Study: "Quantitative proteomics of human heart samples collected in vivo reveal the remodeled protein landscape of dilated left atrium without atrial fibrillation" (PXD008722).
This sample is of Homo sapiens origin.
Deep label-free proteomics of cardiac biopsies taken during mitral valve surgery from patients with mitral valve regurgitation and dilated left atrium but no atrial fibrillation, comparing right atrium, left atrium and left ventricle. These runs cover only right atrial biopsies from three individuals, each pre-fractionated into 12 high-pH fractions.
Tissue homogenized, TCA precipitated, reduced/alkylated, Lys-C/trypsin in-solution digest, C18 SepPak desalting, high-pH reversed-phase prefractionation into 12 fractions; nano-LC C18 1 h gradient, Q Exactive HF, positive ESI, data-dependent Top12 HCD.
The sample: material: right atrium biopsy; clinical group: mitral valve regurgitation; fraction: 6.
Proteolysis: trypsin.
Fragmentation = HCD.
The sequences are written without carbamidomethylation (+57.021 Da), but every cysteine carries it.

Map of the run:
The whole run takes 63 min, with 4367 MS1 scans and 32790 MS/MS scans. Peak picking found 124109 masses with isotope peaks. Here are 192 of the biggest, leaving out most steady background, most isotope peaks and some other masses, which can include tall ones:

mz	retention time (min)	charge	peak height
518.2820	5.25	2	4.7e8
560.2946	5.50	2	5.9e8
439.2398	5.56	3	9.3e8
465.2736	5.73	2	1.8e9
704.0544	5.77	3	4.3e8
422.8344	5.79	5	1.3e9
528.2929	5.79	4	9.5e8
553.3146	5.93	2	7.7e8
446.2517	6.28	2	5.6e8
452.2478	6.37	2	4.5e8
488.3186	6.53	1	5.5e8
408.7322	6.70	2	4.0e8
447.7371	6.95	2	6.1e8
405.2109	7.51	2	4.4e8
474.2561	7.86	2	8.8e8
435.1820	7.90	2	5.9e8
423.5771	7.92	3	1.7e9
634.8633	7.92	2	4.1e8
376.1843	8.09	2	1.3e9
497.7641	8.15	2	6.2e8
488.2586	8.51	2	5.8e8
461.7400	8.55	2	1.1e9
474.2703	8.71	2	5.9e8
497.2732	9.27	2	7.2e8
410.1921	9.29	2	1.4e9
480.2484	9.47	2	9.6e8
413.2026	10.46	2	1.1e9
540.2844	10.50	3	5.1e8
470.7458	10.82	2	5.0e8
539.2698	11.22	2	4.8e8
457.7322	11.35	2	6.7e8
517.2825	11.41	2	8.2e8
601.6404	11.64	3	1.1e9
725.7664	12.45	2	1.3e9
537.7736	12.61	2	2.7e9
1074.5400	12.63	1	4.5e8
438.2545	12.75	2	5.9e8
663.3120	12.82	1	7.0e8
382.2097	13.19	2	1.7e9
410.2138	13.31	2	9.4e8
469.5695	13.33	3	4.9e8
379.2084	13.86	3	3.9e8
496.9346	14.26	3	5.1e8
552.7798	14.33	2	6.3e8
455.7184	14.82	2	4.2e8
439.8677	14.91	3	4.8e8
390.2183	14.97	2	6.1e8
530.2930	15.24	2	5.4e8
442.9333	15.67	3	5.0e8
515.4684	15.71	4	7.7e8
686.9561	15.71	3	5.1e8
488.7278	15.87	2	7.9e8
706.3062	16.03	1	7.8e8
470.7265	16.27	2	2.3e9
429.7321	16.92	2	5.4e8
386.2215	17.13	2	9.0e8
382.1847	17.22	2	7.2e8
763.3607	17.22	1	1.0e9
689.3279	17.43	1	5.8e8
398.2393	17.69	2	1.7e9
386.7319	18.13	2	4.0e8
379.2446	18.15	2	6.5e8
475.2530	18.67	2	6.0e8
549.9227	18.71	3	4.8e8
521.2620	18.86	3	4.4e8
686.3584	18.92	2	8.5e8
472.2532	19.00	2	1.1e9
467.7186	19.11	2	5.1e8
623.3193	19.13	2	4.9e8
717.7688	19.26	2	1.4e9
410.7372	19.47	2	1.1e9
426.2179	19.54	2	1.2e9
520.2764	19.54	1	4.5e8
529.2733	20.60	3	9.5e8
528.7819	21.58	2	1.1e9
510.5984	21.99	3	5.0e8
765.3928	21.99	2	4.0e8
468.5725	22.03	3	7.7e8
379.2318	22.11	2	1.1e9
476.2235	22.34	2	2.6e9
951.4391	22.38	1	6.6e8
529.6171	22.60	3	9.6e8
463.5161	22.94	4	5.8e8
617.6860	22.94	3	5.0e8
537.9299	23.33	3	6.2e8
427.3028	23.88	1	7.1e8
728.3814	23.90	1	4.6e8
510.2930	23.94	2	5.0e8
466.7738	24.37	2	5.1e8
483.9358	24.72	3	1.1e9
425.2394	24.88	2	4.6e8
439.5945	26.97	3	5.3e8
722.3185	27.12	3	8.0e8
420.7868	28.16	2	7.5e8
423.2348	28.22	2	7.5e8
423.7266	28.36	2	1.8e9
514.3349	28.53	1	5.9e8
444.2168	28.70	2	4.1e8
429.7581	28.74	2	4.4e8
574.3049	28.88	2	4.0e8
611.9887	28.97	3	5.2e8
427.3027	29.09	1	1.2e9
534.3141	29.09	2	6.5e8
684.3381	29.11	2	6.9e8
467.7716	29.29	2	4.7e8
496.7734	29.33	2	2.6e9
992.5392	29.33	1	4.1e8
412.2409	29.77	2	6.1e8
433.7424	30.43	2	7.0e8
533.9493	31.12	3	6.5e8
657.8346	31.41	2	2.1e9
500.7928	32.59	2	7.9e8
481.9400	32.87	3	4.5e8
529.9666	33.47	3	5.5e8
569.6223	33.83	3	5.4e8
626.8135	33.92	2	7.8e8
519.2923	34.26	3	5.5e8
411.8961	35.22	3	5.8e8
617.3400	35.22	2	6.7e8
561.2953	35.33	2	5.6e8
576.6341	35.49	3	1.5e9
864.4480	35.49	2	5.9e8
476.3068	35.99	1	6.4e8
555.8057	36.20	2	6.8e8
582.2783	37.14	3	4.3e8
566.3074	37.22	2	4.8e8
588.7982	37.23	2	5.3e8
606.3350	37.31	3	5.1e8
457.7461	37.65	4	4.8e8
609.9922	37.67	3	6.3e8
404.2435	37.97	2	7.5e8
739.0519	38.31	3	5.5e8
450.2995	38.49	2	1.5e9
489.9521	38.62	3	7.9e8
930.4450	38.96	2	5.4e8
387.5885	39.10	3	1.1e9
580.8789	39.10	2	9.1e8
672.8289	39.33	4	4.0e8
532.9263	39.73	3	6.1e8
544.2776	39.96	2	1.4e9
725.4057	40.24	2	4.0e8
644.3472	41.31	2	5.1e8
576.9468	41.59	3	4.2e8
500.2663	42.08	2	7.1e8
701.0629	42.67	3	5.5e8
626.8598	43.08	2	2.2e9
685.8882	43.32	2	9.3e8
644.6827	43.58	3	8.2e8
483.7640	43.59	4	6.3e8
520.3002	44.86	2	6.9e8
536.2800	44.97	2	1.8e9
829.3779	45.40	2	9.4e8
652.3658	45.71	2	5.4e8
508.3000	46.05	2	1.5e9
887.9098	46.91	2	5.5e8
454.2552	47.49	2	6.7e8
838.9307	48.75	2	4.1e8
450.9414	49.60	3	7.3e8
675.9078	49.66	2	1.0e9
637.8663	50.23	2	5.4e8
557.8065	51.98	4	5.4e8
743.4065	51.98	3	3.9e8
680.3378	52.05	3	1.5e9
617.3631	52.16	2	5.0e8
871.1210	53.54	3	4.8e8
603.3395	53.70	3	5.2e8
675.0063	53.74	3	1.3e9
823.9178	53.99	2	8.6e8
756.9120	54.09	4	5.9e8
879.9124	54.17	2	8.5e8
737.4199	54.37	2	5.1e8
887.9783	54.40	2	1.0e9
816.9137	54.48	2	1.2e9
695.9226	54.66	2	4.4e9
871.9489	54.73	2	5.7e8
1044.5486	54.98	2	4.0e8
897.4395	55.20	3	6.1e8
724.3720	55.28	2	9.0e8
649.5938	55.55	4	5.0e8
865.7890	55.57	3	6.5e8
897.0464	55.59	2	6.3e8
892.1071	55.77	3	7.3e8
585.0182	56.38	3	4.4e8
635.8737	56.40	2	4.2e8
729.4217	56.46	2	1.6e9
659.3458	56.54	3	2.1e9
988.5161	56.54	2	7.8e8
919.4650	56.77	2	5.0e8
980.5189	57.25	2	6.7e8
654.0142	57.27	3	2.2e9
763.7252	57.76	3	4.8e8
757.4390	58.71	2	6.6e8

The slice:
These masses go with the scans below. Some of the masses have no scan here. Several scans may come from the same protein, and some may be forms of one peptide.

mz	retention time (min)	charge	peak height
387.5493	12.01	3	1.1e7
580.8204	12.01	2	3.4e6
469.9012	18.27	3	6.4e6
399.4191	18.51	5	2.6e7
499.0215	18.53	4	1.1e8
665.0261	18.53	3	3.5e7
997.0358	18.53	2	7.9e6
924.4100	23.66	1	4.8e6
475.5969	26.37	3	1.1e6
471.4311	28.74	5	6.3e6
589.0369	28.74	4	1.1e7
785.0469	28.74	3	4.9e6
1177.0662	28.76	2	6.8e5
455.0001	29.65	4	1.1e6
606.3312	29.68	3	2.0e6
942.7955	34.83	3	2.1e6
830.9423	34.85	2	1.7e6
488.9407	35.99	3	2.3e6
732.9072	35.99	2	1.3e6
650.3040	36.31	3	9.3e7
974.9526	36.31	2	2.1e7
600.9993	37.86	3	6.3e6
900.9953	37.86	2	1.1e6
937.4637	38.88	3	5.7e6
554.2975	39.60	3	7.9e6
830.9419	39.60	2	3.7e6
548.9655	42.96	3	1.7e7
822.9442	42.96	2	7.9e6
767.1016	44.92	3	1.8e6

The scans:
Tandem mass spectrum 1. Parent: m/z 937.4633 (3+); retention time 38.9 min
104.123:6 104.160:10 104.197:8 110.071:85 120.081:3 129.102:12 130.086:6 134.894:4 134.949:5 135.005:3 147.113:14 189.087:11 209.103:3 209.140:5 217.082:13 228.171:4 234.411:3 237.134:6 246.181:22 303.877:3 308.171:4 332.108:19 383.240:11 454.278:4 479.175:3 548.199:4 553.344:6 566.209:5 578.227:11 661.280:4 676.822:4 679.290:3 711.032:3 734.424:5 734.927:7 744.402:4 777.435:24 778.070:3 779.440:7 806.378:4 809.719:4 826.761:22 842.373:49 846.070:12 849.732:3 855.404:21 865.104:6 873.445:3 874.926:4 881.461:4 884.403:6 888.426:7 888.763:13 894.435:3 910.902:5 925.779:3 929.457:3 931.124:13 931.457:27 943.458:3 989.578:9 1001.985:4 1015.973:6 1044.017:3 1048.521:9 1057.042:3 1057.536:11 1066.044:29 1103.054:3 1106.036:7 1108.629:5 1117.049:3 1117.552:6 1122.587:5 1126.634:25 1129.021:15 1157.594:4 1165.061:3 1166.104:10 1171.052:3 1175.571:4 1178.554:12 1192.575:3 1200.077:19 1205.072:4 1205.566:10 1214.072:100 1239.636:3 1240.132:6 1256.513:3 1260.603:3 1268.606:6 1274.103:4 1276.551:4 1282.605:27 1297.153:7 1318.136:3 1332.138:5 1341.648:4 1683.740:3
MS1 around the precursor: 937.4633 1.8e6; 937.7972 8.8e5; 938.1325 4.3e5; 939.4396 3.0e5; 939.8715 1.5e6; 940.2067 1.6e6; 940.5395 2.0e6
Sequence: SEDFSLPAYMDRRDHPLPEVAHVK selected as M+1
P(correct): 0.99
Source protein: Cytochrome c oxidase subunit 4 isoform 1, mitochondrial (COX4I1, P13073)
Ion assignments: 110.071 immonium H, 120.081 immonium F, 129.102 y1-18, 130.086 y1-17, 147.113 y1, 189.087 a2, 209.103 internal AH, 209.140 internal HV-28, 217.082 b2, 228.171 y2-18, 237.134 internal HV, 246.181 y2, 308.171 internal VAH, 332.108 b3, 383.240 y3, 454.278 y4, 479.175 b4, 548.199 b5-18, 553.344 y5, 566.209 b5, 578.227 internal PAYMD, 661.280 b6-18, 679.290 b6, 777.435 y13^2+, 779.440 y7, 826.761 y21^3+, 842.373 b14^2+, 865.104 y22^3+, 910.902 b15^2+, 931.124 parent-18^3+, 931.457 parent-17^3+, 989.578 y9, 1015.973 b17^2+, 1057.042 y18-18^2+, 1057.536 y18-17^2+, 1066.044 y18^2+, 1108.629 y10-18, 1122.587 y19^2+, 1126.634 y10, 1129.021 b19^2+, 1157.594 y20-17^2+, 1166.104 y20^2+, 1178.554 b20^2+, 1205.072 b21-18^2+, 1205.566 b21-17^2+, 1214.072 b21^2+, 1239.636 y21^2+, 1240.132 y21^2+ iso1, 1256.513 b11, 1282.605 b22^2+, 1297.153 y22^2+, 1332.138 b23^2+, 1683.740 b14

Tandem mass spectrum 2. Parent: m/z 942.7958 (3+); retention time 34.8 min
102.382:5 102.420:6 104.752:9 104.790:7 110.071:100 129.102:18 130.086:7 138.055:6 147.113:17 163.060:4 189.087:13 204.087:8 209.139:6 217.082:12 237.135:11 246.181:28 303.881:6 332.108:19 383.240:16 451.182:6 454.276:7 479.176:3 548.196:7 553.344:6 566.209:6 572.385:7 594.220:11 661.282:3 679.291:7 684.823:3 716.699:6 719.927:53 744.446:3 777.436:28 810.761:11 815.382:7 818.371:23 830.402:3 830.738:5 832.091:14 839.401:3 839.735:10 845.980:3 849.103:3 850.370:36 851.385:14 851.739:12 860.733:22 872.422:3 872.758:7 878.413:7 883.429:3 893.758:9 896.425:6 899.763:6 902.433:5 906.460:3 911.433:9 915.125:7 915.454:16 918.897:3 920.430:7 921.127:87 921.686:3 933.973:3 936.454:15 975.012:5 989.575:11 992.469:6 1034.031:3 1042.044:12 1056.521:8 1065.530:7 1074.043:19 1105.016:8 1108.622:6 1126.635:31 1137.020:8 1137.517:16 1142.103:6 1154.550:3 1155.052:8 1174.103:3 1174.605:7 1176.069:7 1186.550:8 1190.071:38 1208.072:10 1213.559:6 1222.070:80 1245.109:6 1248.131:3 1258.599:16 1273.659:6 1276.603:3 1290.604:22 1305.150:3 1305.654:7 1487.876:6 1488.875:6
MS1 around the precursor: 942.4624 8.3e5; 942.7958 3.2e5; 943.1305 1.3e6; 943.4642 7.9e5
Sequence: SEDFSLPAYM(+15.99)DRRDHPLPEVAHVK selected as M+1
P(correct): 0.95
Source protein: Cytochrome c oxidase subunit 4 isoform 1, mitochondrial (COX4I1, P13073)
Ion assignments: 110.071 immonium H, 129.102 y1-18, 130.086 y1-17, 147.113 y1, 189.087 a2, 209.139 internal HV-28, 217.082 b2, 237.135 internal HV, 246.181 y2, 332.108 b3, 383.240 y3, 451.182 a4, 454.276 y4, 479.176 b4, 548.196 b5-18, 553.344 y5, 566.209 b5, 594.220 internal PAYM(+15.99)D, 661.282 b6-18, 679.291 b6, 777.436 y13^2+, 832.091 y21^3+, 850.370 b14^2+, 918.897 b15^2+, 921.127 parent-64^3+, 936.454 parent-18^3+, 989.575 y9, 1042.044 y18-64^2+, 1065.530 y18-17^2+, 1074.043 y18^2+, 1108.622 y10-18, 1126.635 y10, 1137.020 b19^2+, 1137.517 b19^2+ iso1, 1142.103 y20-64^2+, 1174.103 y20^2+, 1174.605 y20^2+ iso1, 1186.550 b20^2+, 1213.559 b21-17^2+, 1222.070 b21^2+, 1290.604 b22^2+, 1305.150 y22^2+, 1305.654 y22^2+ iso1

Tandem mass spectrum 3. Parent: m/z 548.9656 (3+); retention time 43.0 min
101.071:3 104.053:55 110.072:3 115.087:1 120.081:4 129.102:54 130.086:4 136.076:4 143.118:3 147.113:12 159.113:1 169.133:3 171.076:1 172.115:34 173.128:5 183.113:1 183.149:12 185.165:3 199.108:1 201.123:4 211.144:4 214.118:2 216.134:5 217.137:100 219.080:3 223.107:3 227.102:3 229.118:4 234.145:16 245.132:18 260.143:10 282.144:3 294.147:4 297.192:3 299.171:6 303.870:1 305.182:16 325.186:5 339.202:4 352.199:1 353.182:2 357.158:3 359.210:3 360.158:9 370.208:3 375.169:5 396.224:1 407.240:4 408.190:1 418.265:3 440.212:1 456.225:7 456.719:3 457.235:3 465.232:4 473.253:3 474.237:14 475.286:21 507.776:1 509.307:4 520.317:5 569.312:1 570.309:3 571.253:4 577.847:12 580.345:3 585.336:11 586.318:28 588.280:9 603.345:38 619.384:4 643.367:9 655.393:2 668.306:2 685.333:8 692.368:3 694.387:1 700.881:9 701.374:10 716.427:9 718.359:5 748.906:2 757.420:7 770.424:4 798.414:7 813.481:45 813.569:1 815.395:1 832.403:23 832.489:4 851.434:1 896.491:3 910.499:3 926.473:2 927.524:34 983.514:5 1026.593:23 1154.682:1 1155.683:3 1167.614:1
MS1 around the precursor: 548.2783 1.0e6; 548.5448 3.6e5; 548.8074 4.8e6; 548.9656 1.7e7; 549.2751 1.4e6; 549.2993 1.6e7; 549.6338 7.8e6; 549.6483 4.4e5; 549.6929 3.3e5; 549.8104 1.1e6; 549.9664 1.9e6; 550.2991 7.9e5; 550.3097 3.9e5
Sequence: MLDMKVNPIQGLASK
P(correct): 0.99
Source protein: Cytochrome c oxidase subunit 4 isoform 1, mitochondrial (COX4I1, P13073)
Ion assignments: 101.071 immonium Q, 104.053 immonium M, 129.102 y1-18, 130.086 y1-17, 147.113 y1, 183.149 internal PI-28, 201.123 y4-17^2+, 211.144 internal PI, 214.118 internal VN, 216.134 y2-18, 217.137 a2, 229.118 internal LD, 234.145 y2, 245.132 b2, 260.143 internal MK, 299.171 internal IQG, 305.182 y3, 325.186 internal NPI, 339.202 internal PIQ, 359.210 internal MKV, 360.158 b3, 370.208 internal QGLA, 375.169 internal DMK, 396.224 internal PIQG, 407.240 y8^2+, 408.190 b7-17^2+, 418.265 y4, 456.225 b8-18^2+, 456.719 b8-17^2+, 465.232 b8^2+, 473.253 internal MKVN, 474.237 internal DMKV, 475.286 y5, 509.307 internal PIQGL, 577.847 y11^2+, 580.345 internal PIQGLA, 585.336 y6-18, 586.318 y6-17, 603.345 y6, 643.367 y12^2+, 692.368 y13-17^2+, 700.881 y13^2+, 716.427 y7, 718.359 b6, 748.906 y14-17^2+, 757.420 y14^2+, 813.481 y8, 832.403 b7, 910.499 y9-17, 927.524 y9, 1026.593 y10, 1154.682 y11

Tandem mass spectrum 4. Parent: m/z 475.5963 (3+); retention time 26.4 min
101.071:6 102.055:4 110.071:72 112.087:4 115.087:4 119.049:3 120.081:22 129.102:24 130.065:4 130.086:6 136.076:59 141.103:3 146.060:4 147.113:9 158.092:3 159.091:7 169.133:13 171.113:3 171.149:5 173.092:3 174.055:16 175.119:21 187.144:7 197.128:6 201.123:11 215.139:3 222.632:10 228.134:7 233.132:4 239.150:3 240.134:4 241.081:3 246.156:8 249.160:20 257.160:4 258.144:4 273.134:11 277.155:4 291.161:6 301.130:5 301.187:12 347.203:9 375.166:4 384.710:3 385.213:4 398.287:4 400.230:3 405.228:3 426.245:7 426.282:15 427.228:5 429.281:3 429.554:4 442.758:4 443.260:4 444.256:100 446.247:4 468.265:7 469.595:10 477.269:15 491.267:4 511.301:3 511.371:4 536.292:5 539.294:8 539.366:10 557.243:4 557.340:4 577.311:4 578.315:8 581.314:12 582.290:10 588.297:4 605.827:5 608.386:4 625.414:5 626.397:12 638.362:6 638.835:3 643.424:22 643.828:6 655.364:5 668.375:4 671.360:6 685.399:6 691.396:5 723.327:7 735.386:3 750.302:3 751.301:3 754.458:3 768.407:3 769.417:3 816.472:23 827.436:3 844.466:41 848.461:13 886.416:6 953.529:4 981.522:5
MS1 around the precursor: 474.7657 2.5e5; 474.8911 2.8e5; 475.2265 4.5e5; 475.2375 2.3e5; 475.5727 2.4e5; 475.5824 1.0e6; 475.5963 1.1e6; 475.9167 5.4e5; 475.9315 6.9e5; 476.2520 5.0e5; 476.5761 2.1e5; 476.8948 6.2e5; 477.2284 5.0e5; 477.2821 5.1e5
Sequence: RVGILSW(+31.99)HPTAR
P(correct): 0.90
Source protein: Coronin-6 (CORO6, Q6QEF8)
Ion assignments: 110.071 immonium H, 112.087 immonium R-17, 120.081 b2-17^2+, 158.092 y1-17, 159.091 immonium W, 171.113 internal GI, 173.092 internal TA, 175.119 y1, 201.123 internal LS, 222.632 y4^2+, 239.150 b2-17, 246.156 y2, 291.161 y5^2+, 347.203 y3, 398.287 a4, 426.245 y4-18, 426.282 b4, 427.228 y4-17, 444.256 y4, 469.595 parent-18^3+, 491.267 b8^2+, 511.371 a5, 539.366 b5, 581.314 y5, 608.386 b6-18, 626.397 b6, 816.472 a7, 827.436 b7-17, 844.466 b7, 886.416 y7, 953.529 a8, 981.522 b8

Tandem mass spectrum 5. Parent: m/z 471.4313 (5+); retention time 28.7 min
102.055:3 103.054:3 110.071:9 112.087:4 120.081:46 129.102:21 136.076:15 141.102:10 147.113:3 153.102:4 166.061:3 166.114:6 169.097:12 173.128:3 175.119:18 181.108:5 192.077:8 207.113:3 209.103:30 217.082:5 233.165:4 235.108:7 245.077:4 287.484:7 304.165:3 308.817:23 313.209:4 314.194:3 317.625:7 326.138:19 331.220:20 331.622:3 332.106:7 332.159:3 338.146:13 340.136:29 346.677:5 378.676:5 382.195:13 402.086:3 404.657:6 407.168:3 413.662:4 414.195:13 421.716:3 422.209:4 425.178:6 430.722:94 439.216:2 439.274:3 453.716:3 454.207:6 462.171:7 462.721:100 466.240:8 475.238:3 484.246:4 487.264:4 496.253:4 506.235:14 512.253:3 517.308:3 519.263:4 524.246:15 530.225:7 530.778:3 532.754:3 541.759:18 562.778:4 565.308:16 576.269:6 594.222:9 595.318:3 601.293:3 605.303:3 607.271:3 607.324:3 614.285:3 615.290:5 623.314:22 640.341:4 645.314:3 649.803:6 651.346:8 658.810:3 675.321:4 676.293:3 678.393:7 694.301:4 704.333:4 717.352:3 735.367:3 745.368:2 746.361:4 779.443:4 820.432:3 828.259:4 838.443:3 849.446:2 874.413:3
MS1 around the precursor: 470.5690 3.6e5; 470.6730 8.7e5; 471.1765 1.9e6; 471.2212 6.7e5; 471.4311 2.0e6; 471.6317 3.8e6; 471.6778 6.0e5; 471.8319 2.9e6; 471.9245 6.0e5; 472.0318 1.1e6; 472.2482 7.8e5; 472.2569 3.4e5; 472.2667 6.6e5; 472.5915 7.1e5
Sequence: AHESVVKSEDFSLPAYM(+15.99)DRR
P(correct): 0.99
Source protein: Cytochrome c oxidase subunit 4 isoform 1, mitochondrial (COX4I1, P13073)
Ion assignments: 102.055 immonium E, 110.071 immonium H, 112.087 immonium R-17, 120.081 immonium F, 136.076 immonium Y, 141.102 internal PA-28, 166.114 y2^2+, 169.097 internal PA, 175.119 y1, 181.108 a2, 207.113 internal FS-28, 209.103 b2, 217.082 internal ES, 235.108 internal FS, 245.077 internal ED, 308.817 y7^3+, 313.209 y2-18, 314.194 y2-17, 331.220 y2, 332.106 internal SED, 332.159 internal PAY, 338.146 b3, 346.677 y5-64^2+, 378.676 y5^2+, 382.195 y6-64^2+, 407.168 b4-18, 414.195 y6^2+, 425.178 b4, 430.722 y7-64^2+, 453.716 y7-18^2+, 454.207 y7-17^2+, 462.721 y7^2+, 475.238 b9-18^2+, 484.246 b9^2+, 487.264 y8-64^2+, 496.253 a5, 506.235 b5-18, 519.263 y8^2+, 524.246 b5, 530.778 y9-64^2+, 532.754 b10-18^2+, 541.759 b10^2+, 562.778 y9^2+, 594.222 internal PAYM(+15.99)D, 595.318 a6, 605.303 b6-18, 615.290 b11^2+, 623.314 b6, 649.803 b12-18^2+, 658.810 b12^2+, 820.432 b8-18, 838.443 b8

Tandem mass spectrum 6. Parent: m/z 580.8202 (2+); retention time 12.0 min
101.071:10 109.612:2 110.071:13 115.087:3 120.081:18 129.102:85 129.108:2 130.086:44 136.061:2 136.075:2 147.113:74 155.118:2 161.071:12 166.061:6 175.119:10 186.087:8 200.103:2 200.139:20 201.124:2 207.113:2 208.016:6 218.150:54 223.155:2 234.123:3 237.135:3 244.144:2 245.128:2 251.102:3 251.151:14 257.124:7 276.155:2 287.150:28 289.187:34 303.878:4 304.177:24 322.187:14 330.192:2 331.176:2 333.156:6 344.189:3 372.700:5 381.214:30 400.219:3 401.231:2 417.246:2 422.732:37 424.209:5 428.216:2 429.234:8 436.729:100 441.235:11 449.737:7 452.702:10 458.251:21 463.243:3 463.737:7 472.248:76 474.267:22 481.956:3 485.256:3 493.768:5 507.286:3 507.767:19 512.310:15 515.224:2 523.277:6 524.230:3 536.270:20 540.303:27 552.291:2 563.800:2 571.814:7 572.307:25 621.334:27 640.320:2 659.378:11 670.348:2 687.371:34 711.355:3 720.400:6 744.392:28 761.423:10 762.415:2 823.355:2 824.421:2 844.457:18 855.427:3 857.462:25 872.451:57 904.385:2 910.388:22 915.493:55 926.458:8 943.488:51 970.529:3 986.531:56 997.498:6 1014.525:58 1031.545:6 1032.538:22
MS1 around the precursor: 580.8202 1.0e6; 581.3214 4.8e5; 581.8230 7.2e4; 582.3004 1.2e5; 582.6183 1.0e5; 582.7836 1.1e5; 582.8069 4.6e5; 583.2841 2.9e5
Sequence: FRHVFGQAAK
P(correct): 0.99
Source protein: Coronin-6 (CORO6, Q6QEF8)
Ion assignments: 101.071 immonium Q, 110.071 immonium H, 120.081 immonium F, 129.102 y1-18, 130.086 y1-17, 147.113 y1, 186.087 internal GQ, 200.103 internal QA, 200.139 y2-18, 201.124 y2-17, 218.150 y2, 237.135 internal HV, 257.124 internal GQA, 287.150 b2-17, 289.187 y3, 304.177 b2, 333.156 internal FGQ, 344.189 b5^2+, 372.700 b6^2+, 400.219 y4-17, 417.246 y4, 424.209 b3-17, 428.216 b7-17^2+, 429.234 y8^2+, 436.729 b7^2+, 441.235 b3, 463.243 b8-18^2+, 463.737 b8-17^2+, 472.248 b8^2+, 474.267 y5, 507.286 y9^2+, 507.767 b9^2+, 512.310 a4, 523.277 b4-17, 540.303 b4, 571.814 parent-18^2+, 572.307 parent-17^2+, 621.334 y6, 659.378 a5, 670.348 b5-17, 687.371 b5, 720.400 y7, 744.392 b6, 844.457 a7, 855.427 b7-17, 857.462 y8, 872.451 b7, 915.493 a8, 926.458 b8-17, 943.488 b8, 986.531 a9, 997.498 b9-17, 1014.525 b9

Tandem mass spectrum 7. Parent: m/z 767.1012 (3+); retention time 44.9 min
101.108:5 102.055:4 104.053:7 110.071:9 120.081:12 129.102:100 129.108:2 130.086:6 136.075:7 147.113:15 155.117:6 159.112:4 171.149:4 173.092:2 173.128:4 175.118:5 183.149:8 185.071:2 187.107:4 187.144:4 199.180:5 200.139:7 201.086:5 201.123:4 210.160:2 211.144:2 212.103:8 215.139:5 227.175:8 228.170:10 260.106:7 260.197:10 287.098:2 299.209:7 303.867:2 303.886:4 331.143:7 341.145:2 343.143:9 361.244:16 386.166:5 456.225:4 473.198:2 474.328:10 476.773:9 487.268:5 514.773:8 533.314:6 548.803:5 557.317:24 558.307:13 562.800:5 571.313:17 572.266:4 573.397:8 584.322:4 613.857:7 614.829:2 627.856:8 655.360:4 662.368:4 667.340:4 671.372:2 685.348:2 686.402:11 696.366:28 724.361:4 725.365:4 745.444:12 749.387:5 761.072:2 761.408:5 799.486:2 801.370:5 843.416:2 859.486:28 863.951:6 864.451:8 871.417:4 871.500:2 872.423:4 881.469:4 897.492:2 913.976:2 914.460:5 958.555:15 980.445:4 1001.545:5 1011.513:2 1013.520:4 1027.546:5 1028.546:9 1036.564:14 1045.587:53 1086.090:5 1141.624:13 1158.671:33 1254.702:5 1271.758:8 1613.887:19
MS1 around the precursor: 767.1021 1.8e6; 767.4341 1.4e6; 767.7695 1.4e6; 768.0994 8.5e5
Sequence: KVAGMAKPNMIISVNGDVITIK
P(correct): 0.99
Source protein: Fatty acid-binding protein, adipocyte (FABP4, P15090)
Ion assignments: 101.108 a1, 104.053 immonium M, 129.102 y1-18, 130.086 y1-17, 147.113 y1, 159.112 internal SV-28, 173.128 internal IS-28, 187.107 internal SV, 187.144 internal IT-28, 199.180 internal II-28, 200.139 internal AK, 201.123 internal IS, 210.160 b2-18, 211.144 b2-17, 212.103 internal PN, 215.139 internal IT, 227.175 internal II, 228.170 b2, 260.106 internal AGM, 260.197 y2, 287.098 internal NGD, 299.209 b3, 331.143 internal AGMA, 343.143 internal PNM, 361.244 y3, 386.166 internal VNGD, 456.225 internal PNMI, 474.328 y4, 487.268 b5, 514.773 b10^2+, 558.307 b6, 562.800 b11-17^2+, 571.313 b11^2+, 573.397 y5, 627.856 b12^2+, 662.368 b13-18^2+, 671.372 b13^2+, 686.402 b7, 745.444 y7, 859.486 y8, 863.951 b17^2+, 864.451 b17^2+ iso1, 871.500 y16^2+, 897.492 b9, 958.555 y9, 1011.513 b10-17, 1028.546 b10, 1036.564 y20^2+, 1045.587 y10, 1086.090 y21^2+, 1141.624 b11, 1158.671 y11, 1254.702 b12, 1271.758 y12, 1613.887 y15

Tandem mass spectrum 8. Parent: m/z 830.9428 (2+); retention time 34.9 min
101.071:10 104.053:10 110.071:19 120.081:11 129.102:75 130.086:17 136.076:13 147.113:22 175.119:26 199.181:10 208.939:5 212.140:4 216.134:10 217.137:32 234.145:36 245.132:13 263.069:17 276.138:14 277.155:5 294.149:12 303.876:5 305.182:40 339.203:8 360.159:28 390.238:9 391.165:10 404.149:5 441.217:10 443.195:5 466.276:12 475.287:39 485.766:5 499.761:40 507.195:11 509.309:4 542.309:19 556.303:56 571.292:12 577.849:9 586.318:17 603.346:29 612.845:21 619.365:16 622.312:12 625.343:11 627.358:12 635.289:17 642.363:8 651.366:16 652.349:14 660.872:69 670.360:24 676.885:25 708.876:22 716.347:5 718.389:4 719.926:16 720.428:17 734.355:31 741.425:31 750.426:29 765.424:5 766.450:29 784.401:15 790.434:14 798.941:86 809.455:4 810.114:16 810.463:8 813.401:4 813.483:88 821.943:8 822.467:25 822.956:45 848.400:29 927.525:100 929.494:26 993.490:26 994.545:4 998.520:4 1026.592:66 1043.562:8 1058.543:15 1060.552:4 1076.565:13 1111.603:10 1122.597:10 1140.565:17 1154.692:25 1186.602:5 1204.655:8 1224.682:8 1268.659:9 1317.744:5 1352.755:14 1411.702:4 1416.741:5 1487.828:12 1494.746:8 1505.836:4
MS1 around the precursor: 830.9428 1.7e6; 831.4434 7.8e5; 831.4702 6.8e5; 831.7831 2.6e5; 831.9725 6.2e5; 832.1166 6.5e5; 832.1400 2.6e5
Compared with scan 3, the neutral mass is about 16.00 Da heavier. Shared peaks include that scan's y3, y5, y6, y8, y9, y10, y11 and y11^2+. Moved by the same mass, divided by the ion's charge: that scan's b6 to 734.355, b7 to 848.400, y12^2+ to 651.366, y13^2+ to 708.876, y14^2+ to 765.424.
Sequence: MLDM(+15.99)KVNPIQGLASK
P(correct): 0.99
Source protein: Cytochrome c oxidase subunit 4 isoform 1, mitochondrial (COX4I1, P13073)
Ion assignments: 101.071 immonium Q, 104.053 immonium M, 129.102 y1-18, 130.086 y1-17, 147.113 y1, 216.134 y2-18, 217.137 a2, 234.145 y2, 245.132 b2, 263.069 internal DM(+15.99), 276.138 internal M(+15.99)K, 305.182 y3, 339.203 internal PIQ, 360.159 b3, 391.165 internal DM(+15.99)K, 443.195 b4-64, 475.287 y5, 507.195 b4, 509.309 internal PIQGL, 571.292 b5-64, 577.849 y11^2+, 586.318 y6-17, 603.346 y6, 619.365 y12-64^2+, 622.312 b11^2+, 635.289 b5, 642.363 y12-18^2+, 651.366 y12^2+, 670.360 b6-64, 708.876 y13^2+, 716.347 b6-18, 734.355 b6, 765.424 y14^2+, 784.401 b7-64, 798.941 parent-64^2+, 813.483 y8, 821.943 parent-18^2+, 848.400 b7, 927.525 y9, 994.545 b9-64, 1026.592 y10, 1058.543 b9, 1122.597 b10-64, 1154.692 y11, 1186.602 b10, 1352.755 y13-64, 1416.741 y13

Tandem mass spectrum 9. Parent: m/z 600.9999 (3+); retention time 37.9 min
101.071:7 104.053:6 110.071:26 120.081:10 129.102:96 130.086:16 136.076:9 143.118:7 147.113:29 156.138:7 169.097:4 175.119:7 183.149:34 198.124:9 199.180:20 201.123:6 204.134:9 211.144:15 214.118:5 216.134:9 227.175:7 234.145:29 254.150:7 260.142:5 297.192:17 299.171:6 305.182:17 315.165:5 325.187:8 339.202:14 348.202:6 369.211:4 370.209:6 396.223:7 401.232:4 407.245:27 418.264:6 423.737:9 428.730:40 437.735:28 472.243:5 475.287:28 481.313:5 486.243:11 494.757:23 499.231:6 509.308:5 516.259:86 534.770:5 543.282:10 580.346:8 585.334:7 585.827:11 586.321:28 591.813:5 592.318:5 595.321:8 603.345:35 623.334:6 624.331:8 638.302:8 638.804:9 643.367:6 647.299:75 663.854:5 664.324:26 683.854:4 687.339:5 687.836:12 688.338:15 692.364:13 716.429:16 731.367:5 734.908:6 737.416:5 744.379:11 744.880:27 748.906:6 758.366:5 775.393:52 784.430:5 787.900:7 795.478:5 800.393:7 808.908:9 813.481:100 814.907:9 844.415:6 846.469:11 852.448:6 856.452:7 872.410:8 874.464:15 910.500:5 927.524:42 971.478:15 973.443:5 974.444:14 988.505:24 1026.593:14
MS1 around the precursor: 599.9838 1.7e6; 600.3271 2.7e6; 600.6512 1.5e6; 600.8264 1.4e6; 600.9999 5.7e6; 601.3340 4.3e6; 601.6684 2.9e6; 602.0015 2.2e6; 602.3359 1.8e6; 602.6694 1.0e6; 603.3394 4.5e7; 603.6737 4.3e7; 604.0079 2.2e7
Relative to scan 3, the neutral mass is about 156.10 Da heavier. The peaks in common include that scan's y5, y6, y7, y8, y8^2+, y9, y10 and y12^2+. Moved by the same mass, divided by the ion's charge: that scan's b2 to 401.232 (b3 here), b3 to 516.259 (b4 here), b6 to 874.464 (b7 here), b7 to 988.505 (b8 here), b8^2+ to 543.282 (b9^2+ here).
Sequence: RMLDMKVNPIQGLASK
P(correct): 0.99
Source protein: Cytochrome c oxidase subunit 4 isoform 1, mitochondrial (COX4I1, P13073)
Ion assignments: 101.071 immonium Q, 104.053 immonium M, 129.102 y1-18, 130.086 y1-17, 147.113 y1, 183.149 internal PI-28, 211.144 internal PI, 214.118 internal VN, 216.134 y2-18, 234.145 y2, 260.142 internal MK, 299.171 internal IQG, 305.182 y3, 325.187 internal NPI, 339.202 internal PIQ, 370.209 internal QGLA, 396.223 internal PIQG, 401.232 b3, 407.245 y8^2+, 418.264 y4, 428.730 b7-18^2+, 437.735 b7^2+, 475.287 y5, 486.243 b8-17^2+, 494.757 b8^2+, 499.231 b4-17, 509.308 internal PIQGL, 516.259 b4, 534.770 b9-17^2+, 543.282 b9^2+, 580.346 internal PIQGLA, 585.334 y6-18, 586.321 y6-17, 595.321 parent-17^3+, 603.345 y6, 643.367 y12^2+, 647.299 b5, 663.854 b11^2+, 683.854 b12-17^2+, 692.364 b12^2+, 716.429 y7, 748.906 b13^2+, 758.366 b6-17, 775.393 b6, 784.430 b14^2+, 795.478 y8-18, 813.481 y8, 846.469 a7, 856.452 b7-18, 874.464 b7, 910.500 y9-17, 927.524 y9, 971.478 b8-17, 988.505 b8, 1026.593 y10

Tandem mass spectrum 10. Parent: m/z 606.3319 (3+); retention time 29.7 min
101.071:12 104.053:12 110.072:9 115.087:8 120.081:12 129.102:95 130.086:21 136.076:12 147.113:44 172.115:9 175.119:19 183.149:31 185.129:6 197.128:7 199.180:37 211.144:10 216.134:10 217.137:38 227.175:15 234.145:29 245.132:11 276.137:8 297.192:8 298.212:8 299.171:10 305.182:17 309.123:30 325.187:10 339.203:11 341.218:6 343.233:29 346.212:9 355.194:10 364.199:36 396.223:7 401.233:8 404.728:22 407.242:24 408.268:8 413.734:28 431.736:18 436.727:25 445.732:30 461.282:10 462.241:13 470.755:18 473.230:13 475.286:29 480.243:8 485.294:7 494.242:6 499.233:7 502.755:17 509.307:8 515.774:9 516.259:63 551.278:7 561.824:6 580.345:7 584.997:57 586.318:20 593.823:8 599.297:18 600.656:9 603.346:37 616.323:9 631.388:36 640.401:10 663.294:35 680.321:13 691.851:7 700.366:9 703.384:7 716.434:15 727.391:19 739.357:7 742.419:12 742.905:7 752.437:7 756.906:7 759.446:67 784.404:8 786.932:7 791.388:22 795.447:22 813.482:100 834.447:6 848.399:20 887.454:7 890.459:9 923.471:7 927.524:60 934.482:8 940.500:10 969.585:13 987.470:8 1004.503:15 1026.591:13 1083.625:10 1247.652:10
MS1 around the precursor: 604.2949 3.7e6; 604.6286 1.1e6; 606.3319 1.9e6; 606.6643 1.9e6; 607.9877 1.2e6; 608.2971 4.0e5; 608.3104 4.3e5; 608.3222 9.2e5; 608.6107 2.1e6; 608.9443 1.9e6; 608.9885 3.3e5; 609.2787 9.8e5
Relative to scan 9, this peptide measures about 16.00 Da heavier. The peaks in common include scan 9's y3, y5, y6, y7, y8, y8^2+, y9 and y10. Shifted by that mass, divided by the ion's charge: scan 9's b5 to 663.294, b6 to 791.388, b7 to 890.459, b7^2+ to 445.732, b8 to 1004.503.
Sequence: RMLDM(+15.99)KVNPIQGLASK
P(correct): 0.99
Source protein: Cytochrome c oxidase subunit 4 isoform 1, mitochondrial (COX4I1, P13073)
Ion assignments: 101.071 immonium Q, 104.053 immonium M, 129.102 y1-18, 130.086 y1-17, 147.113 y1, 216.134 y2-18, 234.145 y2, 299.171 internal IQG, 305.182 y3, 325.187 internal NPI, 339.203 internal PIQ, 396.223 internal PIQG, 401.233 b3, 407.242 y8^2+, 436.727 b7-18^2+, 445.732 b7^2+, 475.286 y5, 494.242 b8-17^2+, 499.233 b4-17, 502.755 b8^2+, 509.307 internal PIQGL, 516.259 b4, 551.278 b9^2+, 580.345 internal PIQGLA, 584.997 parent-64^3+, 586.318 y6-17, 599.297 b5-64, 600.656 parent-17^3+, 603.346 y6, 663.294 b5, 691.851 b12-17^2+, 700.366 b12^2+, 716.434 y7, 727.391 b6-64, 756.906 b13^2+, 791.388 b6, 813.482 y8, 890.459 b7, 927.524 y9, 940.500 b8-64, 987.470 b8-17, 1004.503 b8, 1026.591 y10

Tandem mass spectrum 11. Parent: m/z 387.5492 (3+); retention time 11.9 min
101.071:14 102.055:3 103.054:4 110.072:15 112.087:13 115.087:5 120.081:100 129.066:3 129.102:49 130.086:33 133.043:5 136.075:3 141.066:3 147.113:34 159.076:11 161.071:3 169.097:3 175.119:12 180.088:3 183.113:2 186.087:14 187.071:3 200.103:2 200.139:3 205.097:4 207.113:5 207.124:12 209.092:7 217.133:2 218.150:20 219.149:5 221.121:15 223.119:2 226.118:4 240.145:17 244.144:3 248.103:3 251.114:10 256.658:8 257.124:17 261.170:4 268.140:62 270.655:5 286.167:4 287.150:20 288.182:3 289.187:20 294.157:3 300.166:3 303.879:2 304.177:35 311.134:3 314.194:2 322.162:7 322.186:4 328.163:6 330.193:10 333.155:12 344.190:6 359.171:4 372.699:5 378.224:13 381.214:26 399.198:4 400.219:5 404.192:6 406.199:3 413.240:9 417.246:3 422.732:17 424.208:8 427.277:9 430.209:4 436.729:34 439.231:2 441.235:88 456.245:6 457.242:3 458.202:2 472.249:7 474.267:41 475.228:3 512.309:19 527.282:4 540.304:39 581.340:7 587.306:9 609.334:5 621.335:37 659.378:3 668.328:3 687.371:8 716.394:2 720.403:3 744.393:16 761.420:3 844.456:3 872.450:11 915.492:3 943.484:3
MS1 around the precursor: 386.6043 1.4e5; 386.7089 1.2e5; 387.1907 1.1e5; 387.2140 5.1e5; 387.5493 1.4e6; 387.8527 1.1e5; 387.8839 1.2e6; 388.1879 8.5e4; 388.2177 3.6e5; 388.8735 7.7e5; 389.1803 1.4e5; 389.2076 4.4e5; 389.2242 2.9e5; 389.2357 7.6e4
Same neutral mass as scan 6, at another charge and at about the same time. The peaks in common include that scan's b8^2+, y1, y2, y3, y4, y5, y6 and y7.
Sequence: FRHVFGQAAK
P(correct): 0.99
Source protein: Coronin-6 (CORO6, Q6QEF8)
Ion assignments: 101.071 immonium Q, 110.072 immonium H, 112.087 immonium R-17, 120.081 immonium F, 129.102 y1-18, 130.086 y1-17, 147.113 y1, 186.087 internal GQ, 200.103 internal QA, 200.139 y2-18, 205.097 internal FG, 218.150 y2, 221.121 b3^2+, 257.124 internal GQA, 270.655 b4^2+, 286.167 b2-18, 287.150 b2-17, 289.187 y3, 304.177 b2, 328.163 internal GQAA, 333.155 internal FGQ, 344.190 b5^2+, 372.699 b6^2+, 400.219 y4-17, 404.192 internal FGQA, 413.240 a3, 417.246 y4, 424.208 b3-17, 436.729 b7^2+, 441.235 b3, 457.242 y5-17, 472.249 b8^2+, 474.267 y5, 512.309 a4, 540.304 b4, 621.335 y6, 659.378 a5, 687.371 b5, 716.394 a6, 720.403 y7, 744.393 b6, 844.456 a7, 872.450 b7, 915.492 a8, 943.484 b8

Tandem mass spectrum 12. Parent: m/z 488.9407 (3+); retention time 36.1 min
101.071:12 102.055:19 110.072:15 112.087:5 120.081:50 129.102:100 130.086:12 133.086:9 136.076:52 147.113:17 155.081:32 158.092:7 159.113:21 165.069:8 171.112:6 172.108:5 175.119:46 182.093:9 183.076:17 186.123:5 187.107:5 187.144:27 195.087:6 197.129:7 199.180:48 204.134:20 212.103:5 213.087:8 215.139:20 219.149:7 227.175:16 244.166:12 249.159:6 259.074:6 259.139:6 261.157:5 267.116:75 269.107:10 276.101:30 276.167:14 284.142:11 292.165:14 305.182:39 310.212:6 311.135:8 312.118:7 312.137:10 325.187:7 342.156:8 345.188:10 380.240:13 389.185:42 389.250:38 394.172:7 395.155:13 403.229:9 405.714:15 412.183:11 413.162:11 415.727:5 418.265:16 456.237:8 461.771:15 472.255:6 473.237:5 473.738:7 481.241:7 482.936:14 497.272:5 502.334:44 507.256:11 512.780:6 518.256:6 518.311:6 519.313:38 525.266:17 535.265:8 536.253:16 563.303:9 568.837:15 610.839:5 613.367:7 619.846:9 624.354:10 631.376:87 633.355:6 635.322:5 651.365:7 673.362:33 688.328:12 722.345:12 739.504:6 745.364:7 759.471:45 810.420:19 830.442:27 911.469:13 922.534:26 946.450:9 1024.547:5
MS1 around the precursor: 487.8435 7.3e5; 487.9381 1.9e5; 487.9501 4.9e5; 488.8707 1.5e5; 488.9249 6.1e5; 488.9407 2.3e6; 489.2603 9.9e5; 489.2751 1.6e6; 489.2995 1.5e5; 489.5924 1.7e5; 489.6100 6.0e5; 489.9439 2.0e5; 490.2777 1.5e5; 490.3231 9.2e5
Sequence: QAETLYKEILTR
P(correct): 0.99
Source protein: Kinesin light chain 1 (KLC1, Q07866)
Ion assignments: 101.071 a1, 102.055 immonium E, 112.087 immonium R-17, 136.076 immonium Y, 158.092 y1-17, 172.108 a2, 175.119 y1, 182.093 b2-18, 183.076 b2-17, 186.123 y3-18^2+, 259.139 y2-17, 276.167 y2, 311.135 b3-18, 312.118 b3-17, 380.240 y6^2+, 389.250 y3, 412.183 b4-18, 413.162 b4-17, 461.771 y7^2+, 473.237 b8-18^2+, 482.936 parent-18^3+, 502.334 y4, 518.311 y8^2+, 525.266 b5-18, 568.837 y9^2+, 613.367 y5-18, 624.354 y10-18^2+, 631.376 y5, 633.355 y10^2+, 688.328 b6-18, 759.471 y6, 922.534 y7, 946.450 b8-17

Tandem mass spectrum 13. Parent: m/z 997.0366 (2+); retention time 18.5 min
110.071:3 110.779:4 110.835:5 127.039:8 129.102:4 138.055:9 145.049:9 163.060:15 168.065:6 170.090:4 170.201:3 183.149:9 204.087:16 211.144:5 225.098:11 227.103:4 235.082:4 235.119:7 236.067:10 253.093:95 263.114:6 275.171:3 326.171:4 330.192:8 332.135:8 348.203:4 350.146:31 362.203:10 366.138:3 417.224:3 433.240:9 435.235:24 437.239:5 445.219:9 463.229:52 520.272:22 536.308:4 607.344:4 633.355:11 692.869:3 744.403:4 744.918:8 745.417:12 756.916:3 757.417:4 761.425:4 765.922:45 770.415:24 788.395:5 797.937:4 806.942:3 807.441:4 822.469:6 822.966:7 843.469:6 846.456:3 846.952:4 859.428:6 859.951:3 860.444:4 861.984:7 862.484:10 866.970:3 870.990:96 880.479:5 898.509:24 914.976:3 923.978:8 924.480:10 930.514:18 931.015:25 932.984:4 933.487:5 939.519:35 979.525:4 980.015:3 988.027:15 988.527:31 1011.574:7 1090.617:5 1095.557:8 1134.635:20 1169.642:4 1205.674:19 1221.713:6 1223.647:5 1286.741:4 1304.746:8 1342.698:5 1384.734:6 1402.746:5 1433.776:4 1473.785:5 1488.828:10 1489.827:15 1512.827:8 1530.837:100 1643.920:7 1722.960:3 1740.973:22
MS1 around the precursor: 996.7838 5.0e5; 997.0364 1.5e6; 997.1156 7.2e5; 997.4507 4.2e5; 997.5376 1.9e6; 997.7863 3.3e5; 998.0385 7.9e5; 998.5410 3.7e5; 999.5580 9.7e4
Sequence: DHPLPEVAHVKHLSASQK
P(correct): 0.99
Source protein: Cytochrome c oxidase subunit 4 isoform 1, mitochondrial (COX4I1, P13073)
Ion assignments: 110.071 immonium H, 129.102 y1-18, 183.149 internal PL-28, 211.144 internal PL, 225.098 a2, 227.103 internal PE, 235.082 b2-18, 235.119 internal HP, 253.093 b2, 275.171 y2, 326.171 internal PEV, 332.135 b3-18, 348.203 internal HPL, 350.146 b3, 362.203 y3, 433.240 y4, 435.235 a4, 437.239 internal PLPE, 445.219 b4-18, 463.229 b4, 520.272 y5, 536.308 internal PLPEV, 607.344 internal PLPEVA, 633.355 y6, 756.916 y14-18^2+, 757.417 y14-18^2+ iso1, 765.922 y14^2+, 770.415 y7, 788.395 b7, 822.469 y15^2+, 822.966 y15^2+ iso1, 859.428 b8, 859.951 b16^2+, 861.984 y16-18^2+, 862.484 y16-17^2+, 870.990 y16^2+, 898.509 y8, 914.976 b17-18^2+, 923.978 b17^2+, 924.480 b17^2+ iso1, 930.514 y17-18^2+, 931.015 y17-17^2+, 939.519 y17^2+, 988.027 parent-18^2+, 988.527 parent-17^2+, 1095.557 b10, 1134.635 y10, 1205.674 y11, 1223.647 b11, 1286.741 y12-18, 1304.746 y12, 1342.698 b12-18, 1433.776 y13, 1473.785 b13, 1512.827 y14-18, 1530.837 y14, 1643.920 y15, 1722.960 y16-18, 1740.973 y16

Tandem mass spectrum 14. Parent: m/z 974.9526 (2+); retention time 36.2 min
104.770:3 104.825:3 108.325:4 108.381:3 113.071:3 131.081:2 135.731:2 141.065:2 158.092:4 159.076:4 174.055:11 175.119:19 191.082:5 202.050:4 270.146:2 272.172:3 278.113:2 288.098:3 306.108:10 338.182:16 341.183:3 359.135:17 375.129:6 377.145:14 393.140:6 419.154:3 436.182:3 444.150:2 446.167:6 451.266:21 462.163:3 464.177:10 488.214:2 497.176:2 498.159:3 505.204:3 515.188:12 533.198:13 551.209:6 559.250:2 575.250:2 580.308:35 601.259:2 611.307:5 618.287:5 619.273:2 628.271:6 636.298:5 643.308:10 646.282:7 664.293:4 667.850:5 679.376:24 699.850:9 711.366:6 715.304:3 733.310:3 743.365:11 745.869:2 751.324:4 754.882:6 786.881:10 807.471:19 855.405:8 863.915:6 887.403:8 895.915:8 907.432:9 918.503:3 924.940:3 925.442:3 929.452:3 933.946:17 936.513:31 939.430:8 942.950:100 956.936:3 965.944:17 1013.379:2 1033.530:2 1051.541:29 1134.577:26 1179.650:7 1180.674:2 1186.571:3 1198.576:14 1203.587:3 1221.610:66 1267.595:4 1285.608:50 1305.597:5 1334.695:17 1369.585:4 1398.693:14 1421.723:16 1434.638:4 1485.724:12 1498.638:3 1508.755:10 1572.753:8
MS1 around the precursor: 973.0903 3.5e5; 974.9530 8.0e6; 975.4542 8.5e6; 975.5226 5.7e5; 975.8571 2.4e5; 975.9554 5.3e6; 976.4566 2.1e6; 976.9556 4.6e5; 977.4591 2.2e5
Sequence: ASW(+31.99)SSLSM(+15.99)DEKVELYR
P(correct): 0.90
Source protein: Cytochrome c oxidase subunit 4 isoform 1, mitochondrial (COX4I1, P13073)
Ion assignments: 131.081 a2, 141.065 b2-18, 158.092 y1-17, 159.076 b2, 175.119 y1, 278.113 internal SW(+31.99)-28, 288.098 internal SW(+31.99)-18, 306.108 internal SW(+31.99), 338.182 y2, 359.135 b3-18, 375.129 internal SW(+31.99)S-18, 377.145 b3, 393.140 internal SW(+31.99)S, 436.182 a4, 446.167 b4-18, 451.266 y3, 464.177 b4, 533.198 b5-18, 551.209 b5, 580.308 y4, 611.307 y10-64^2+, 636.298 a6, 643.308 y10^2+, 646.282 b6-18, 664.293 b6, 667.850 y11-64^2+, 679.376 y5, 699.850 y11^2+, 711.366 y12-64^2+, 733.310 b7-18, 743.365 y12^2+, 751.324 b7, 754.882 y13-64^2+, 786.881 y13^2+, 807.471 y6, 863.915 y14-64^2+, 887.403 y14-17^2+, 895.915 y14^2+, 907.432 y15-64^2+, 918.503 y7-18, 936.513 y7, 939.430 y15^2+, 942.950 parent-64^2+, 965.944 parent-18^2+, 1013.379 b9, 1033.530 y8-18, 1051.541 y8, 1134.577 y9-64, 1198.576 y9, 1221.610 y10-64, 1267.595 y10-18, 1285.608 y10, 1305.597 b12-64, 1334.695 y11-64, 1369.585 b12, 1398.693 y11, 1421.723 y12-64, 1434.638 b13-64, 1485.724 y12, 1498.638 b13, 1508.755 y13-64, 1572.753 y13

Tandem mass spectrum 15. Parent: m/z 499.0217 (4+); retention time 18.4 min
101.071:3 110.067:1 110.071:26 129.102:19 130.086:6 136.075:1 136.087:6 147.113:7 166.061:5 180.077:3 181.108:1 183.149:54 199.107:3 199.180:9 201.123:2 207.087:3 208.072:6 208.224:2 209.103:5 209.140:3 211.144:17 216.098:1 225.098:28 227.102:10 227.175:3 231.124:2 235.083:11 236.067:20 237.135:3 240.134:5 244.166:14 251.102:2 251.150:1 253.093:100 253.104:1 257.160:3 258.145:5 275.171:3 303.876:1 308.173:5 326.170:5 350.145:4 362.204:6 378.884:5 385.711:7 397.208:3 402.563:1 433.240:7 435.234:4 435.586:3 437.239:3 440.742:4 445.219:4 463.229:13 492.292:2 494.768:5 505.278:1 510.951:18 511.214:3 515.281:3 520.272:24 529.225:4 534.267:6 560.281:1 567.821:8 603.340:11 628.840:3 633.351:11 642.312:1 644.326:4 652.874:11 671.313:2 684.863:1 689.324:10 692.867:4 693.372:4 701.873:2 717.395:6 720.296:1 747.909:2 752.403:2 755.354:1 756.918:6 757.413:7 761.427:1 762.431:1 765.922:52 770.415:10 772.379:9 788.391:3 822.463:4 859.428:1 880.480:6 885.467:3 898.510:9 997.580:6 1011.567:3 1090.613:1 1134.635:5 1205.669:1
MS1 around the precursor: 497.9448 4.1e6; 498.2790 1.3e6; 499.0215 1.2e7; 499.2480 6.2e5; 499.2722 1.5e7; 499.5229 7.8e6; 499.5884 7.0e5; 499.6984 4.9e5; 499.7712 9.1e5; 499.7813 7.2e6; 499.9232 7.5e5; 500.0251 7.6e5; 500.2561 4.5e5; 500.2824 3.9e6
Same neutral mass as scan 13, at another charge and at about the same time. The peaks in common include scan 13's y5, y6, y7, y8, y10, y11, y14^2+ and y15^2+.
Sequence: DHPLPEVAHVKHLSASQK
P(correct): 0.99
Source protein: Cytochrome c oxidase subunit 4 isoform 1, mitochondrial (COX4I1, P13073)
Ion assignments: 101.071 immonium Q, 110.071 immonium H, 129.102 y1-18, 130.086 y1-17, 147.113 y1, 181.108 internal AH-28, 183.149 internal PL-28, 199.107 internal PE-28, 201.123 internal LS, 209.103 internal AH, 209.140 internal HV-28, 211.144 internal PL, 216.098 internal SQ, 225.098 a2, 227.102 internal PE, 235.083 b2-18, 237.135 internal HV, 251.150 internal HL, 253.093 b2, 257.160 y2-18, 258.145 y2-17, 275.171 y2, 308.173 y6-18^2+, 326.170 internal PEV, 350.145 b3, 362.204 y3, 378.884 y10^3+, 385.711 y7^2+, 397.208 internal PEVA, 402.563 y11^3+, 433.240 y4, 435.234 a4, 435.586 y12^3+, 437.239 internal PLPE, 445.219 b4-18, 463.229 b4, 494.768 parent-17^4+, 510.951 y14^3+, 520.272 y5, 534.267 internal PEVAH, 560.281 b5, 567.821 y10^2+, 603.340 y11^2+, 633.351 y6, 652.874 y12^2+, 671.313 b6-18, 689.324 b6, 717.395 y13^2+, 752.403 y7-18, 756.918 y14-18^2+, 757.413 y14-17^2+, 765.922 y14^2+, 770.415 y7, 788.391 b7, 822.463 y15^2+, 859.428 b8, 898.510 y8, 997.580 y9, 1134.635 y10, 1205.669 y11
Another precursor seems to contribute: ILQEGVDPK, 2+, precursor 499.78. Ions: 227.175 b2, 244.166 y2, 515.281 y5, 644.326 y6, 772.379 y7, 885.467 y8

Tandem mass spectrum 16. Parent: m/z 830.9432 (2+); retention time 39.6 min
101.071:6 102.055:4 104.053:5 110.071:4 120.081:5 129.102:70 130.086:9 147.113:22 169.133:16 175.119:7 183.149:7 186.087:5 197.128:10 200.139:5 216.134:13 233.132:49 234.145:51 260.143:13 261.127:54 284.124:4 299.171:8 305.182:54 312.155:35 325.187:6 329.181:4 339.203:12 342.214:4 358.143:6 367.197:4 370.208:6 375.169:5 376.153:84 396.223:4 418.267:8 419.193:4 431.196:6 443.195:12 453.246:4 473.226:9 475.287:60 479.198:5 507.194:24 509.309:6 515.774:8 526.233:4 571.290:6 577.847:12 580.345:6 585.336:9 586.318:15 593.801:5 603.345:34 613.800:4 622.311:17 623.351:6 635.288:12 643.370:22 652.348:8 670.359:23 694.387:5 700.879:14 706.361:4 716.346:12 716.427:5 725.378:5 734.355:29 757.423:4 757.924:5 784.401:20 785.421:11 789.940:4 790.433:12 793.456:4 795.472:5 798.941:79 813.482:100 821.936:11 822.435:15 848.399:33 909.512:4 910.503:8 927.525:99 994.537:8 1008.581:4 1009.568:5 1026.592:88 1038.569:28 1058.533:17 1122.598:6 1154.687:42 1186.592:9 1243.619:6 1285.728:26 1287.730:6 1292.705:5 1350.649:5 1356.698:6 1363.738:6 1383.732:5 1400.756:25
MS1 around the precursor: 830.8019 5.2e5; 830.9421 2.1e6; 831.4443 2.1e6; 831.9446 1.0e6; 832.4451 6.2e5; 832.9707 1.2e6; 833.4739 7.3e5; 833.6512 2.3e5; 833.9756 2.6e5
Same precursor as scan 8, but 5 min later. A modification may sit on another residue here, which would move the fragments between the two sites. Shared peaks include that scan's y3, y5, y6, y8, y9, y10, y11 and y11^2+.
Sequence: M(+15.99)LDMKVNPIQGLASK
P(correct): 0.99
Source protein: Cytochrome c oxidase subunit 4 isoform 1, mitochondrial (COX4I1, P13073)
Ion assignments: 101.071 immonium Q, 104.053 immonium M, 129.102 y1-18, 130.086 y1-17, 147.113 y1, 186.087 internal QG, 197.128 b2-64, 216.134 y2-18, 233.132 a2, 234.145 y2, 260.143 internal MK, 261.127 b2, 299.171 internal IQG, 305.182 y3, 312.155 b3-64, 325.187 internal NPI, 329.181 internal GLAS, 339.203 internal PIQ, 342.214 internal KVN, 358.143 b3-18, 370.208 internal QGLA, 375.169 internal DMK, 376.153 b3, 396.223 internal PIQG, 418.267 y4, 443.195 b4-64, 453.246 internal NPIQ, 473.226 b8^2+, 475.287 y5, 479.198 a4, 507.194 b4, 509.309 internal PIQGL, 571.290 b5-64, 577.847 y11^2+, 580.345 internal PIQGLA, 585.336 y6-18, 586.318 y6-17, 593.801 b10^2+, 603.345 y6, 613.800 b11-17^2+, 622.311 b11^2+, 635.288 b5, 643.370 y12^2+, 670.359 b6-64, 700.879 y13^2+, 706.361 a6, 716.346 b6-18, 716.427 y7, 734.355 b6, 757.423 y14^2+, 757.924 y14^2+ iso1, 784.401 b7-64, 795.472 y8-18, 798.941 parent-64^2+, 813.482 y8, 821.936 parent-18^2+, 822.435 parent-17^2+, 848.399 b7, 909.512 y9-18, 910.503 y9-17, 927.525 y9, 994.537 b9-64, 1008.581 y10-18, 1009.568 y10-17, 1026.592 y10, 1058.533 b9, 1122.598 b10-64, 1154.687 y11, 1186.592 b10, 1243.619 b11, 1285.728 y12, 1292.705 b12-64, 1356.698 b12, 1363.738 b13-64, 1383.732 y13-17, 1400.756 y13

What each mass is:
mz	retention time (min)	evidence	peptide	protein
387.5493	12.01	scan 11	FRHVFGQAAK	CORO6
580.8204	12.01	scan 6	FRHVFGQAAK	CORO6
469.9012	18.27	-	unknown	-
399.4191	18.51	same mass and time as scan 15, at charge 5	DHPLPEVAHVKHLSASQK	COX4I1
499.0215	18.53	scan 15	DHPLPEVAHVKHLSASQK	COX4I1
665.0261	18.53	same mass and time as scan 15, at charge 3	DHPLPEVAHVKHLSASQK	COX4I1
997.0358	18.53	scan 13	DHPLPEVAHVKHLSASQK	COX4I1
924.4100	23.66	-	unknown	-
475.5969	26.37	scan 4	RVGILSW(+31.99)HPTAR	CORO6
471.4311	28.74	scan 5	AHESVVKSEDFSLPAYM(+15.99)DRR	COX4I1
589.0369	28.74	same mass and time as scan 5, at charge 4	AHESVVKSEDFSLPAYM(+15.99)DRR	COX4I1
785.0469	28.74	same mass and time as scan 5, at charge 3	AHESVVKSEDFSLPAYM(+15.99)DRR	COX4I1
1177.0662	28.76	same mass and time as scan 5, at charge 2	AHESVVKSEDFSLPAYM(+15.99)DRR	COX4I1
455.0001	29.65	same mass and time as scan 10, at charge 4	RMLDM(+15.99)KVNPIQGLASK	COX4I1
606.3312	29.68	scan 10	RMLDM(+15.99)KVNPIQGLASK	COX4I1
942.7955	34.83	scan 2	SEDFSLPAYM(+15.99)DRRDHPLPEVAHVK selected as M+1	COX4I1
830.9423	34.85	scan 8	MLDM(+15.99)KVNPIQGLASK	COX4I1
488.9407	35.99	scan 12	QAETLYKEILTR	KLC1
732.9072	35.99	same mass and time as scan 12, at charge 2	QAETLYKEILTR	KLC1
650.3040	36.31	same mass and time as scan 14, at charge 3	ASW(+31.99)SSLSM(+15.99)DEKVELYR	COX4I1
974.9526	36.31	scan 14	ASW(+31.99)SSLSM(+15.99)DEKVELYR	COX4I1
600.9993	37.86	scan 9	RMLDMKVNPIQGLASK	COX4I1
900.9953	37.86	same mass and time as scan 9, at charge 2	RMLDMKVNPIQGLASK	COX4I1
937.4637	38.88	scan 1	SEDFSLPAYMDRRDHPLPEVAHVK selected as M+1	COX4I1
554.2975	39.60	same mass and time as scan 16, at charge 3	M(+15.99)LDMKVNPIQGLASK	COX4I1
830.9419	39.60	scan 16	M(+15.99)LDMKVNPIQGLASK	COX4I1
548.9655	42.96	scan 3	MLDMKVNPIQGLASK	COX4I1
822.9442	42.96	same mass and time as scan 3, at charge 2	MLDMKVNPIQGLASK	COX4I1
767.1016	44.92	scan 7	KVAGMAKPNMIISVNGDVITIK	FABP4

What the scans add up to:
- Scans 1, 2, 3, 5, 8, 9, 10, 13, 14, 15 and 16: 6 peptides of Cytochrome c oxidase subunit 4 isoform 1, mitochondrial (COX4I1, P13073). These scans cover residues 23-60, 68-83 and 144-159 of its 169 residues.
- Scans 4, 6 and 11: 2 peptides of Coronin-6 (CORO6, Q6QEF8). These scans cover residues 11-20 and 133-144 of its 472 residues.